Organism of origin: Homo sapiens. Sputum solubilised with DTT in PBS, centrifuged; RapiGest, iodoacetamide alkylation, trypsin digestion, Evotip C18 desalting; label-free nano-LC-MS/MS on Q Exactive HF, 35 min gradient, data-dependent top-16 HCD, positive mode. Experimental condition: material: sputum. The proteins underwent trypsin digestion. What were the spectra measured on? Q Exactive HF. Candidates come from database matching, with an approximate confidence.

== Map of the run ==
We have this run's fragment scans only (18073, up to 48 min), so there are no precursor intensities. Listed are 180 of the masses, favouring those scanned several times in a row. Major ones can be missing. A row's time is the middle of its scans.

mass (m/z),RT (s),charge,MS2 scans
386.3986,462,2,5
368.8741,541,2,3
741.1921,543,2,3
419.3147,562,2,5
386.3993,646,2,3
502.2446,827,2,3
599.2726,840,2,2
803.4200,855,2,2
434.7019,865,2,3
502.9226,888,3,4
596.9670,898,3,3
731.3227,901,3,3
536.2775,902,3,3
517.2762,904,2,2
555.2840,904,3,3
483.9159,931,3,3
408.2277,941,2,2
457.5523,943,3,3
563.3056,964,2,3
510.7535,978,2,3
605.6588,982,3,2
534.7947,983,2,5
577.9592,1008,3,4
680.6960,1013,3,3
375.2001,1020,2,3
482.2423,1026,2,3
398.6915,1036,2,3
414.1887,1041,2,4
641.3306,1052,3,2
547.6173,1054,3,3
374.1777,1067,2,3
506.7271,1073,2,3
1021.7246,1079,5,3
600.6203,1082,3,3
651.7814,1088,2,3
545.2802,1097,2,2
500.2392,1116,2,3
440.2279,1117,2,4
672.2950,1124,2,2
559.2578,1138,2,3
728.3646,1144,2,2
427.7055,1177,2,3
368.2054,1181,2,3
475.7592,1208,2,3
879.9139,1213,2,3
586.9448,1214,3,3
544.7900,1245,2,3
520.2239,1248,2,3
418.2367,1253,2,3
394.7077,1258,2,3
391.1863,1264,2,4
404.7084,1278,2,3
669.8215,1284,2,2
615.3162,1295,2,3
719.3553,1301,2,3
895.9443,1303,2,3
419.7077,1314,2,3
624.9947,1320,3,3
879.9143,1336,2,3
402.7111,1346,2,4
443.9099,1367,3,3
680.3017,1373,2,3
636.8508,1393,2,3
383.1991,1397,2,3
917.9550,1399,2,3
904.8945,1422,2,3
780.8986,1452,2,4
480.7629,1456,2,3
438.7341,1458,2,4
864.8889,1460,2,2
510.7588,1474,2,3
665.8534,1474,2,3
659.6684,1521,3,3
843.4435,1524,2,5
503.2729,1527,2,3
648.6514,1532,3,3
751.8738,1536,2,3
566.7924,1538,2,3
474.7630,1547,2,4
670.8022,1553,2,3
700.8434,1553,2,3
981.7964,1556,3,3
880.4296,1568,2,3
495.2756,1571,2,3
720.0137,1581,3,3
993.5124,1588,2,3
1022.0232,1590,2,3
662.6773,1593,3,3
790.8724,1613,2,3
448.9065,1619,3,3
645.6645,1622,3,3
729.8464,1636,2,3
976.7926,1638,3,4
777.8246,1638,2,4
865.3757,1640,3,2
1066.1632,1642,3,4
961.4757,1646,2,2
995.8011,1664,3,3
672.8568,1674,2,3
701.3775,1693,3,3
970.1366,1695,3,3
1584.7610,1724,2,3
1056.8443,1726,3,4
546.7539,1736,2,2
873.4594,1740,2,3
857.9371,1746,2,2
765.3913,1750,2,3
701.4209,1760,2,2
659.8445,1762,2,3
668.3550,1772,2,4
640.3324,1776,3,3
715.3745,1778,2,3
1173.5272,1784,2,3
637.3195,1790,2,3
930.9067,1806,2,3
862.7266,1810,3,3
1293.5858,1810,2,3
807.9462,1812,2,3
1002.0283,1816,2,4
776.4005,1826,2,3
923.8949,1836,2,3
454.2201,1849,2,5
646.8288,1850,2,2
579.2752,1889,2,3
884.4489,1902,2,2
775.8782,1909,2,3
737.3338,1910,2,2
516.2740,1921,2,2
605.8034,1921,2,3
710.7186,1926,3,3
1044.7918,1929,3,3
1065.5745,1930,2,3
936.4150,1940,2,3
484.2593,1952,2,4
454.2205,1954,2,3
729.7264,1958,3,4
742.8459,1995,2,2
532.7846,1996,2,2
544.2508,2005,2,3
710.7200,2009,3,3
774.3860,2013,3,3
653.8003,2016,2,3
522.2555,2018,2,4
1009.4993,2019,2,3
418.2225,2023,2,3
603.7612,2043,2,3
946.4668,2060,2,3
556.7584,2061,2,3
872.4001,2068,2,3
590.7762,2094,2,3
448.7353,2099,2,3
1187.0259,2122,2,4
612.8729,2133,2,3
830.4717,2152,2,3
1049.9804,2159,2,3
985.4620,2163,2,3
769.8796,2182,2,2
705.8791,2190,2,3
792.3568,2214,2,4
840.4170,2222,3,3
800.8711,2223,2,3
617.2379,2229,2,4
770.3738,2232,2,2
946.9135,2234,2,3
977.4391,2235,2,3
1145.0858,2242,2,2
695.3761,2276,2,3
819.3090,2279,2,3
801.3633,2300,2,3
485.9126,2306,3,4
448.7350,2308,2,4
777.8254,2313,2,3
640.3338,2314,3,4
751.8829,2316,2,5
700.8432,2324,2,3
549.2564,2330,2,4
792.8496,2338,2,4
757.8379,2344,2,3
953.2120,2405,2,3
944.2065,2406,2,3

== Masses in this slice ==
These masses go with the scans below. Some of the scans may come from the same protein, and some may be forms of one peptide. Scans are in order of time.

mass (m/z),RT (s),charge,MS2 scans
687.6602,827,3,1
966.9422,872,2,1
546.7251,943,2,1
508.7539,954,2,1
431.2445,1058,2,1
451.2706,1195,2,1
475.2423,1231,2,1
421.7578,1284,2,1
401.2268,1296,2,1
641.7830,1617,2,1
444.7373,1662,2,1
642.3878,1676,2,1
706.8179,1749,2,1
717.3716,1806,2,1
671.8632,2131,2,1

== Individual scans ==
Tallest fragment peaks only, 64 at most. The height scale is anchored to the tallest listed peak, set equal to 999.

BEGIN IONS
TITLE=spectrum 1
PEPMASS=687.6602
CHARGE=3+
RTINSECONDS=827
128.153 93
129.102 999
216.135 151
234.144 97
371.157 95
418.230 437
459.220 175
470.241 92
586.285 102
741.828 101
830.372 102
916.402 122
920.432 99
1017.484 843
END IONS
Peptide call: KSDGAPASDSKPGSSEAAPSSK (prob. 90%)
Matched peaks: 234.144 y2, 418.230 y4, 920.432 y10, 1017.484 y11, 216.135 b2, 459.220 b5, 916.402 b10, 129.102 y1-H2O, 371.157 b4-NH3, 586.285 internal PASDSK

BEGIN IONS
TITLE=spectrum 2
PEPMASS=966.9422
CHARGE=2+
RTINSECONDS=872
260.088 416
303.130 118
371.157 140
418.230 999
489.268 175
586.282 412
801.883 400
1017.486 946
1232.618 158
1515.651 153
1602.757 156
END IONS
Peptide call: SDGAPASDSKPGSSEAAPSSK (prob. 90%)
Matched peaks: 418.230 y4, 489.268 y5, 1017.486 y11, 1232.618 y13, 1602.757 y17, 801.883 y17++, 260.088 b3, 1515.651 b17, 371.157 internal PASD, 586.282 internal PASDSK

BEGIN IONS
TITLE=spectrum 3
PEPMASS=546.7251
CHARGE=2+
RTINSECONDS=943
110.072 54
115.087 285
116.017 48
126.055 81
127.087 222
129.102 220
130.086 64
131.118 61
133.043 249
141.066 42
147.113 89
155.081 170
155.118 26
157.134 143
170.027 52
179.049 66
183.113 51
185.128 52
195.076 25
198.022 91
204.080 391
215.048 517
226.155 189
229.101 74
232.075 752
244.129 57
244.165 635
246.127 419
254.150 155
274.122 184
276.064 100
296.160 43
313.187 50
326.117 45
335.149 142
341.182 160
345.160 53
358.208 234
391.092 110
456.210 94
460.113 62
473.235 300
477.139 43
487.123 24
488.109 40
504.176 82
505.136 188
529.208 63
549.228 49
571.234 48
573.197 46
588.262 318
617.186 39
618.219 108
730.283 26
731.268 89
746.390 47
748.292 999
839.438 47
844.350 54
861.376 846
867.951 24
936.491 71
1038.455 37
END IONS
Peptide call: AC[Carbamidomethyl]LC[Carbamidomethyl]DDNPK (prob. 99%)
Matched peaks: 147.113 y1, 244.165 y2, 358.208 y3, 473.235 y4, 588.262 y5, 748.292 y6, 861.376 y7, 232.075 b2, 345.160 b3, 129.102 y1-H2O, 130.086 y1-NH3, 226.155 y2-H2O, 341.182 y3-NH3, 456.210 y4-NH3, 571.234 y5-NH3, 730.283 y6-H2O, 731.268 y6-NH3, 844.350 y7-NH3, 204.080 a2, 246.127 internal C[Carbamidomethyl]L-CO, 274.122 internal C[Carbamidomethyl]L, 276.064 internal C[Carbamidomethyl]D, 391.092 internal C[Carbamidomethyl]DD, 504.176 internal LC[Carbamidomethyl]DD, 505.136 internal C[Carbamidomethyl]DDN, 133.043 C(cam) immonium

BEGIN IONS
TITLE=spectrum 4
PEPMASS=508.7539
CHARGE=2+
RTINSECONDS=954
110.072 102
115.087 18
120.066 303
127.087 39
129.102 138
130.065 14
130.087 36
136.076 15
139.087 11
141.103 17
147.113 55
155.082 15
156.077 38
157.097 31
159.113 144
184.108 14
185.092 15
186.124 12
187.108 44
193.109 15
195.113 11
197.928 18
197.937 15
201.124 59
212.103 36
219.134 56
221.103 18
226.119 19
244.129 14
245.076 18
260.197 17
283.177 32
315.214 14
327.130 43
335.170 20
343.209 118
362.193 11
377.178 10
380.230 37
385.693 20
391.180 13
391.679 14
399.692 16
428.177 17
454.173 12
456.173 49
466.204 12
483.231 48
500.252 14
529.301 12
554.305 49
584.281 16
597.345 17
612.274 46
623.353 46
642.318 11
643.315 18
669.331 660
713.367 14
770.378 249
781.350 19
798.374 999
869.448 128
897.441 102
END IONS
Peptide call: SVRPNDEVT (prob. 99%)
Matched peaks: 120.066 y1, 219.134 y2, 187.108 b2, 343.209 b3, 554.305 b5, 669.331 b6, 335.170 b6++, 798.374 b7, 399.692 b7++, 897.441 b8, 201.124 y2-H2O, 781.350 b7-NH3, 391.180 b7-NH3++, 159.113 a2, 315.214 a3, 770.378 a7, 869.448 a8, 184.108 internal PN-CO, 212.103 internal PN, 245.076 internal DE, 327.130 internal PND, 456.173 internal PNDE, 483.231 internal RPND

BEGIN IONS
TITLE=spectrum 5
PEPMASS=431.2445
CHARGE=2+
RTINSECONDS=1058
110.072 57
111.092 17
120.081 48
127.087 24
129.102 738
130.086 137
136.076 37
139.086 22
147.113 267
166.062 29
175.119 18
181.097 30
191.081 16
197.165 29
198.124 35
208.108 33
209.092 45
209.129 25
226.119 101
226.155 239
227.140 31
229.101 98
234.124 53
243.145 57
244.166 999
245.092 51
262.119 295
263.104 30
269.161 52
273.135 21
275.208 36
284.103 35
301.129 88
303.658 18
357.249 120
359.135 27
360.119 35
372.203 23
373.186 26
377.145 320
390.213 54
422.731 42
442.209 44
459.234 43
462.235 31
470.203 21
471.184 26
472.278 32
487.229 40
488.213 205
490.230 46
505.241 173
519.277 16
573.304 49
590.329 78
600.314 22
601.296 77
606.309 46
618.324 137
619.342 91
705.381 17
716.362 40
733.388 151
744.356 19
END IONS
Peptide call: KNFDIPK (prob. 99%)
Matched peaks: 147.113 y1, 244.166 y2, 357.249 y3, 472.278 y4, 619.342 y5, 733.388 y6, 243.145 b2, 390.213 b3, 505.241 b4, 618.324 b5, 129.102 y1-H2O, 130.086 y1-NH3, 226.155 y2-H2O, 227.140 y2-NH3, 716.362 y6-NH3, 226.119 b2-NH3, 372.203 b3-H2O, 373.186 b3-NH3, 487.229 b4-H2O, 488.213 b4-NH3, 600.314 b5-H2O, 601.296 b5-NH3, 590.329 a5, 422.731 p-NH3++, 234.124 internal NF-CO, 262.119 internal NF, 263.104 internal FD, 377.145 internal NFD, 490.230 internal NFDI, 120.081 F immonium

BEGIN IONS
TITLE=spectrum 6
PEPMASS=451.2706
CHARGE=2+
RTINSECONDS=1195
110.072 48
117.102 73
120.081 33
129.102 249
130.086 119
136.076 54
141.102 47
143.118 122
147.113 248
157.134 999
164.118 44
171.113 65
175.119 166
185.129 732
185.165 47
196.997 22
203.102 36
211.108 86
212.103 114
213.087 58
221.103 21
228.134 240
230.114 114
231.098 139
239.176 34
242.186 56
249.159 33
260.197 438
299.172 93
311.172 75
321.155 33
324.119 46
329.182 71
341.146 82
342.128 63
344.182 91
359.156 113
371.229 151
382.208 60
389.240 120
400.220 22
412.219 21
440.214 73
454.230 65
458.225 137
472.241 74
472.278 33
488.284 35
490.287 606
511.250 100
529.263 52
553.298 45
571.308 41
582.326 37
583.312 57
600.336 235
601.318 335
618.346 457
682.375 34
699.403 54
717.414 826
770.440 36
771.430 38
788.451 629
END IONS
Peptide call: LAVQTELK (prob. 99%)
Matched peaks: 147.113 y1, 260.197 y2, 389.240 y3, 490.287 y4, 618.346 y5, 717.414 y6, 788.451 y7, 185.129 b2, 129.102 y1-H2O, 130.086 y1-NH3, 242.186 y2-H2O, 371.229 y3-H2O, 472.278 y4-H2O, 600.336 y5-H2O, 601.318 y5-NH3, 699.403 y6-H2O, 770.440 y7-H2O, 771.430 y7-NH3, 157.134 a2, 143.118 internal AV-CO, 171.113 internal AV, 203.102 internal TE-CO, 212.103 internal QT-H2O, 213.087 internal TE-H2O, 228.134 internal VQ, 230.114 internal QT, 231.098 internal TE, 299.172 internal AVQ, 311.172 internal VQT-H2O, 329.182 internal VQT, 341.146 internal QTE-H2O, 344.182 internal TEL, 359.156 internal QTE, 400.220 internal AVQT, 458.225 internal VQTE, 472.241 internal QTEL

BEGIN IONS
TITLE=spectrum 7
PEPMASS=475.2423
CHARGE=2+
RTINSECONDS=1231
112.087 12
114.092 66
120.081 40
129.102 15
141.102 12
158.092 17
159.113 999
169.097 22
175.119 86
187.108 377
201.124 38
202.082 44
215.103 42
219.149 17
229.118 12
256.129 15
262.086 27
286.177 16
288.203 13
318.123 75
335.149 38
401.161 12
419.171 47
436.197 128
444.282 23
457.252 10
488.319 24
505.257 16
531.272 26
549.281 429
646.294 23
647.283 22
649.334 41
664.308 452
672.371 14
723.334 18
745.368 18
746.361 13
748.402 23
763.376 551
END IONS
Peptide call: SVVDLTC[Carbamidomethyl]R (prob. 99%)
Matched peaks: 175.119 y1, 335.149 y2, 436.197 y3, 549.281 y4, 664.308 y5, 763.376 y6, 187.108 b2, 286.177 b3, 158.092 y1-NH3, 318.123 y2-NH3, 419.171 y3-NH3, 531.272 y4-H2O, 646.294 y5-H2O, 647.283 y5-NH3, 745.368 y6-H2O, 169.097 b2-H2O, 159.113 a2, 201.124 internal DL-CO, 215.103 internal VD, 229.118 internal DL, 262.086 internal TC[Carbamidomethyl], 112.087 R-NH3 immonium

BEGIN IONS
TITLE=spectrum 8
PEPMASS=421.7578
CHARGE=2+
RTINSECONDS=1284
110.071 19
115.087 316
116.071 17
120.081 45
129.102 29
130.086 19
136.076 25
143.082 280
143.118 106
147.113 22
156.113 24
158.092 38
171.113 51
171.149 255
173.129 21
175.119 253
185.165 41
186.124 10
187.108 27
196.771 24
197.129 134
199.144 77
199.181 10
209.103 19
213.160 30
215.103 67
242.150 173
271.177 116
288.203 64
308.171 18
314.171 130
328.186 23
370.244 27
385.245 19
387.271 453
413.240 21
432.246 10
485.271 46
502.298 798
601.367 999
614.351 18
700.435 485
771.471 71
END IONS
Peptide call: AAVVDVIR (prob. 99%)
Matched peaks: 175.119 y1, 288.203 y2, 387.271 y3, 502.298 y4, 601.367 y5, 700.435 y6, 771.471 y7, 143.082 b2, 242.150 b3, 158.092 y1-NH3, 271.177 y2-NH3, 370.244 y3-NH3, 485.271 y4-NH3, 115.087 a2, 143.118 internal AV-CO, 171.113 internal AV, 171.149 internal VV-CO, 185.165 internal VI-CO, 187.108 internal VD-CO, 199.144 internal VV, 213.160 internal VI, 215.103 internal VD, 314.171 internal VVD, 328.186 internal DVI, 413.240 internal VVDV

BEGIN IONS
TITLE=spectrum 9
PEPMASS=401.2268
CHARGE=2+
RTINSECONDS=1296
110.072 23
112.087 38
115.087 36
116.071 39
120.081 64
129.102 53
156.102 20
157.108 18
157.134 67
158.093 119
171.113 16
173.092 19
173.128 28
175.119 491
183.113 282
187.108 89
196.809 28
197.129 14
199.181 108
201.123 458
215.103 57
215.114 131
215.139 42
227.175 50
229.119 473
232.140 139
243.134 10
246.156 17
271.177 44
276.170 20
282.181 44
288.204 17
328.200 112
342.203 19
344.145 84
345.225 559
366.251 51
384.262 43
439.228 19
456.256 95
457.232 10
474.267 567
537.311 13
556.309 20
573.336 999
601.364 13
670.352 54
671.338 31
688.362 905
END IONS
Peptide call: LDVELGR (prob. 99%)
Matched peaks: 175.119 y1, 232.140 y2, 345.225 y3, 474.267 y4, 573.336 y5, 688.362 y6, 229.119 b2, 457.232 b4, 157.108 y1-H2O, 158.093 y1-NH3, 215.114 y2-NH3, 328.200 y3-NH3, 456.256 y4-H2O, 556.309 y5-NH3, 670.352 y6-H2O, 671.338 y6-NH3, 201.123 a2, 171.113 internal LG, 187.108 internal DV-CO, 215.103 internal DV, 215.139 internal EL-CO, 243.134 internal EL, 342.203 internal VEL, 344.145 internal DVE, 112.087 R-NH3 immonium

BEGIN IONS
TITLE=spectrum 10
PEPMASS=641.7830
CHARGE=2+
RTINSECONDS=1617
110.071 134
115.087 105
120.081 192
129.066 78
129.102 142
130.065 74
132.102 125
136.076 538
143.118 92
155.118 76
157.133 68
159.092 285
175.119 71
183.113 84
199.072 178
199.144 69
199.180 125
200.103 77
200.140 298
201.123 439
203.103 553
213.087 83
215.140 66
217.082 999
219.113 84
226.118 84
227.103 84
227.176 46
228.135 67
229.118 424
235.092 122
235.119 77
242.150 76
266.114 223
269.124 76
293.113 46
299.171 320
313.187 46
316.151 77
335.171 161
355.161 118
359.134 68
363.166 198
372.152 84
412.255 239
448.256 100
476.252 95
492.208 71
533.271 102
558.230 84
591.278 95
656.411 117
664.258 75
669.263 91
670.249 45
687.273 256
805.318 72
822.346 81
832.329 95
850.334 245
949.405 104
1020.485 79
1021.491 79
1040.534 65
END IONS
Peptide call: WGDAGAEYVVES (prob. 99%)
Matched peaks: 235.092 y2, 359.134 b3, 558.230 b6, 687.273 b7, 850.334 b8, 949.405 b9, 217.082 y2-H2O, 316.151 y3-H2O, 669.263 b7-H2O, 832.329 b8-H2O, 822.346 a8, 200.103 internal AGA, 136.076 Y immonium, 159.092 W immonium

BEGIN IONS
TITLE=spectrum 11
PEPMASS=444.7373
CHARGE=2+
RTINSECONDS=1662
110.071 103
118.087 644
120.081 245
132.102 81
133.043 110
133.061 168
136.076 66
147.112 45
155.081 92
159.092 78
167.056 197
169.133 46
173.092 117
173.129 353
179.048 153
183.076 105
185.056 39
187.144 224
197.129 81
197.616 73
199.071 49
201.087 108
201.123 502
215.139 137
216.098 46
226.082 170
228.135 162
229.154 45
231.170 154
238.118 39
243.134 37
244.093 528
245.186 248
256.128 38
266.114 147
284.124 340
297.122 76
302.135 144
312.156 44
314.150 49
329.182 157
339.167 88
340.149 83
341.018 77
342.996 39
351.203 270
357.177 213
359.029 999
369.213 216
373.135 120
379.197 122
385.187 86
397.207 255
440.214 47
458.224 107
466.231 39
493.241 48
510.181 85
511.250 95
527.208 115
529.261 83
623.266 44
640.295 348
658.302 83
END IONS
Peptide call: EATINELV (prob. 98%)
Matched peaks: 118.087 y1, 231.170 y2, 201.087 b2, 302.135 b3, 529.261 b5, 658.302 b6, 183.076 b2-H2O, 284.124 b3-H2O, 397.207 b4-H2O, 511.250 b5-H2O, 640.295 b6-H2O, 173.092 a2, 329.182 internal TIN, 339.167 internal INE-H2O, 357.177 internal INE, 458.224 internal TINE

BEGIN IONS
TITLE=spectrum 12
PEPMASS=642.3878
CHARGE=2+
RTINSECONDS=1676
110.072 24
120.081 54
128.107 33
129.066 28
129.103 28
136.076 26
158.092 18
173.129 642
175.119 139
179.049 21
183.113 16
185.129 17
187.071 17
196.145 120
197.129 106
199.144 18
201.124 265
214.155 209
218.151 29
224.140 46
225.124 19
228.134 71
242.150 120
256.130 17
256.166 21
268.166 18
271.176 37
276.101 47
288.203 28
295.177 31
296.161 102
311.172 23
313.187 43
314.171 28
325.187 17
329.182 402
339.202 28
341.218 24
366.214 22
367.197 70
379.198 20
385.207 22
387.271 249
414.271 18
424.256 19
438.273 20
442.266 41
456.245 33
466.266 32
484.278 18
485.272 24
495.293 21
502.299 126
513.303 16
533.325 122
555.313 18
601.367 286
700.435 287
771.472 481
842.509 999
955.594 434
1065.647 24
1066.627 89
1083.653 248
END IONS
Relative to scan 8, this peptide measures about 441.26 Da heavier. The peaks in common include that scan's y1, y2, y3, y4, y5, y6 and y7.
Peptide call: TVQIAAVVDVIR (prob. 99%)
Matched peaks: 175.119 y1, 288.203 y2, 387.271 y3, 502.299 y4, 601.367 y5, 700.435 y6, 771.472 y7, 842.509 y8, 955.594 y9, 1083.653 y10, 201.124 b2, 329.182 b3, 442.266 b4, 513.303 b5, 158.092 y1-NH3, 271.176 y2-NH3, 485.272 y4-NH3, 1065.647 y10-H2O, 1066.627 y10-NH3, 533.325 y10-H2O++, 183.113 b2-H2O, 311.172 b3-H2O, 424.256 b4-H2O, 495.293 b5-H2O, 173.129 a2, 414.271 a4, 185.129 internal IA, 199.144 internal VV, 214.155 internal QI-CO, 228.134 internal VQ, 242.150 internal QI, 256.166 internal IAA, 313.187 internal QIA, 314.171 internal VVD, 341.218 internal VQI, 385.207 internal AVVD

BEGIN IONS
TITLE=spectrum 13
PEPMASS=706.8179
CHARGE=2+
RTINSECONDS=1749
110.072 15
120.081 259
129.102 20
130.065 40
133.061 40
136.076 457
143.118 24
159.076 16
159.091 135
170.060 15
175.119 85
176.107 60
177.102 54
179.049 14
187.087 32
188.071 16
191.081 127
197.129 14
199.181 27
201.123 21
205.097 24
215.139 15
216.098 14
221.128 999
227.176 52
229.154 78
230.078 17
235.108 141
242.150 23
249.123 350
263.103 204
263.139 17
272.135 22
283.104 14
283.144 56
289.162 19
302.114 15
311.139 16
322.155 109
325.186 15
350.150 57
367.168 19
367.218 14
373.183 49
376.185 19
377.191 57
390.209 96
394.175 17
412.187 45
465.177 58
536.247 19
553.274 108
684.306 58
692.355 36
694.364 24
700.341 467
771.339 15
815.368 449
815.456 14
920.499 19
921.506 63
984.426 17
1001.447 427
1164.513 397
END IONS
Peptide call: TFYWDFYTNR (prob. 99%)
Matched peaks: 175.119 y1, 289.162 y2, 390.209 y3, 553.274 y4, 700.341 y5, 815.368 y6, 1001.447 y7, 1164.513 y8, 249.123 b2, 412.187 b3, 272.135 y2-NH3, 373.183 y3-NH3, 536.247 y4-NH3, 984.426 y7-NH3, 394.175 b3-H2O, 221.128 a2, 216.098 internal TN, 235.108 internal DF-CO, 263.103 internal DF, 283.144 internal FY-CO, 302.114 internal WD, 311.139 internal FY, 322.155 internal YW-CO, 350.150 internal YW, 465.177 internal YWD, 120.081 F immonium, 136.076 Y immonium, 159.091 W immonium

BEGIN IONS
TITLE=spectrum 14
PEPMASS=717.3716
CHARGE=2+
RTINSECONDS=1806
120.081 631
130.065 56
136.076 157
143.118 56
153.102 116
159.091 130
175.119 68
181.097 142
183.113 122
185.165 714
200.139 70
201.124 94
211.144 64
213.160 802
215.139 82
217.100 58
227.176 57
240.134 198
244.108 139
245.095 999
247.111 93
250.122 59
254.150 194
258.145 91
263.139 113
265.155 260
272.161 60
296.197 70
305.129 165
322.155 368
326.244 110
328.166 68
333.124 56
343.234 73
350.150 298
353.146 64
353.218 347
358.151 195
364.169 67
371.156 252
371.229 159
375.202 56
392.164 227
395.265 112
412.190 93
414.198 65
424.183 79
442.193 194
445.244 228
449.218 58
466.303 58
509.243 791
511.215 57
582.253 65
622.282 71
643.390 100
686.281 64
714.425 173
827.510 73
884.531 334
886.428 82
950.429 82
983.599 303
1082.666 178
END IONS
Peptide call: VIISAPSADAPM[Oxidation]FV (prob. 85%)
Matched peaks: 265.155 y2, 412.190 y3, 509.243 y4, 950.429 y9, 213.160 b2, 326.244 b3, 445.244 y4-CH4SO, 886.428 y9-CH4SO, 395.265 b4-H2O, 466.303 b5-H2O, 185.165 a2, 254.150 internal ISA-H2O, 272.161 internal ISA, 371.156 internal PSAD, 392.164 internal PM[Oxidation]F, 442.193 internal PSADA, 120.081 F immonium

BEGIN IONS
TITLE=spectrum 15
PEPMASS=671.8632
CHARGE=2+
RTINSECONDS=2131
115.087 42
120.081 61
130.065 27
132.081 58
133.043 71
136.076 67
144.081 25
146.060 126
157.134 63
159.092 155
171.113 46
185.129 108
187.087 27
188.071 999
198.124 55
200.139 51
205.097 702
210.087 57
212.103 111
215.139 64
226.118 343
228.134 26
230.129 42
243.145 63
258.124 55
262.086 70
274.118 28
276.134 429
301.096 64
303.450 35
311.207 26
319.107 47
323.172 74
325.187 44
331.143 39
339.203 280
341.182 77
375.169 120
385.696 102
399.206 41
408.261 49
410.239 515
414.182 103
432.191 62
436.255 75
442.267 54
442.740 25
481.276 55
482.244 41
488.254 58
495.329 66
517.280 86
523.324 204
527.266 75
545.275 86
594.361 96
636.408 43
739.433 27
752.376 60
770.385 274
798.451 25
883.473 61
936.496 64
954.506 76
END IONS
Peptide call: LGC[Carbamidomethyl]TLPQLAIAW (prob. 99%)
Matched peaks: 205.097 y1, 276.134 y2, 798.451 y7, 171.113 b2, 331.143 b3, 432.191 b4, 545.275 b5, 770.385 b7, 883.473 b8, 954.506 b9, 187.087 y1-H2O, 258.124 y2-H2O, 414.182 b4-H2O, 527.266 b5-H2O, 752.376 b7-H2O, 936.496 b9-H2O, 517.280 a5, 301.096 internal GC[Carbamidomethyl]T-H2O, 319.107 internal GC[Carbamidomethyl]T, 339.203 internal LPQ, 375.169 internal C[Carbamidomethyl]TL, 410.239 internal PQLA, 523.324 internal PQLAI, 594.361 internal PQLAIA, 133.043 C(cam) immonium, 159.092 W immonium

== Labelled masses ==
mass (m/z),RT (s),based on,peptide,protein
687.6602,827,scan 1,KSDGAPASDSKPGSSEAAPSSK,BASP1
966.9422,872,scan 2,SDGAPASDSKPGSSEAAPSSK,BASP1
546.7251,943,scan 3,AC[Carbamidomethyl]LC[Carbamidomethyl]DDNPK,PIP
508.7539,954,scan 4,SVRPNDEVT,PIP
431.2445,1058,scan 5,KNFDIPK,PIP
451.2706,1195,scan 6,LAVQTELK,PIP
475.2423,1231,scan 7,SVVDLTC[Carbamidomethyl]R,GAPDH (or a close relative)
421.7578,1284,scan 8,AAVVDVIR,PIP
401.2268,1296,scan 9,LDVELGR,CST3
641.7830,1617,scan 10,WGDAGAEYVVES,GAPDH
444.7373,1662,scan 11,EATINELV,TXN
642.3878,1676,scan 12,TVQIAAVVDVIR,PIP
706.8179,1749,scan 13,TFYWDFYTNR,PIP
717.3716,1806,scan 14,VIISAPSADAPM[Oxidation]FV,GAPDH
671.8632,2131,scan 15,LGC[Carbamidomethyl]TLPQLAIAW,KCNAB2

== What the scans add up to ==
- Scans 1 and 2: 2 peptides of Brain acid soluble protein 1 (BASP1, P80723). These scans cover residues 163-184 of its 227 residues.
- Scans 3, 4, 5, 6, 8, 12 and 13: 7 peptides of Prolactin-inducible protein (PIP, P12273). These scans cover residues 38-53, 56-63 and 88-118 of its 146 residues.
- Scans 7, 10 and 14: 3 peptides of Glyceraldehyde-3-phosphate dehydrogenase (GAPDH, P04406). These scans cover residues 87-98, 119-132 and 241-248 of its 335 residues. 1 of the peptides could also come from a close relative.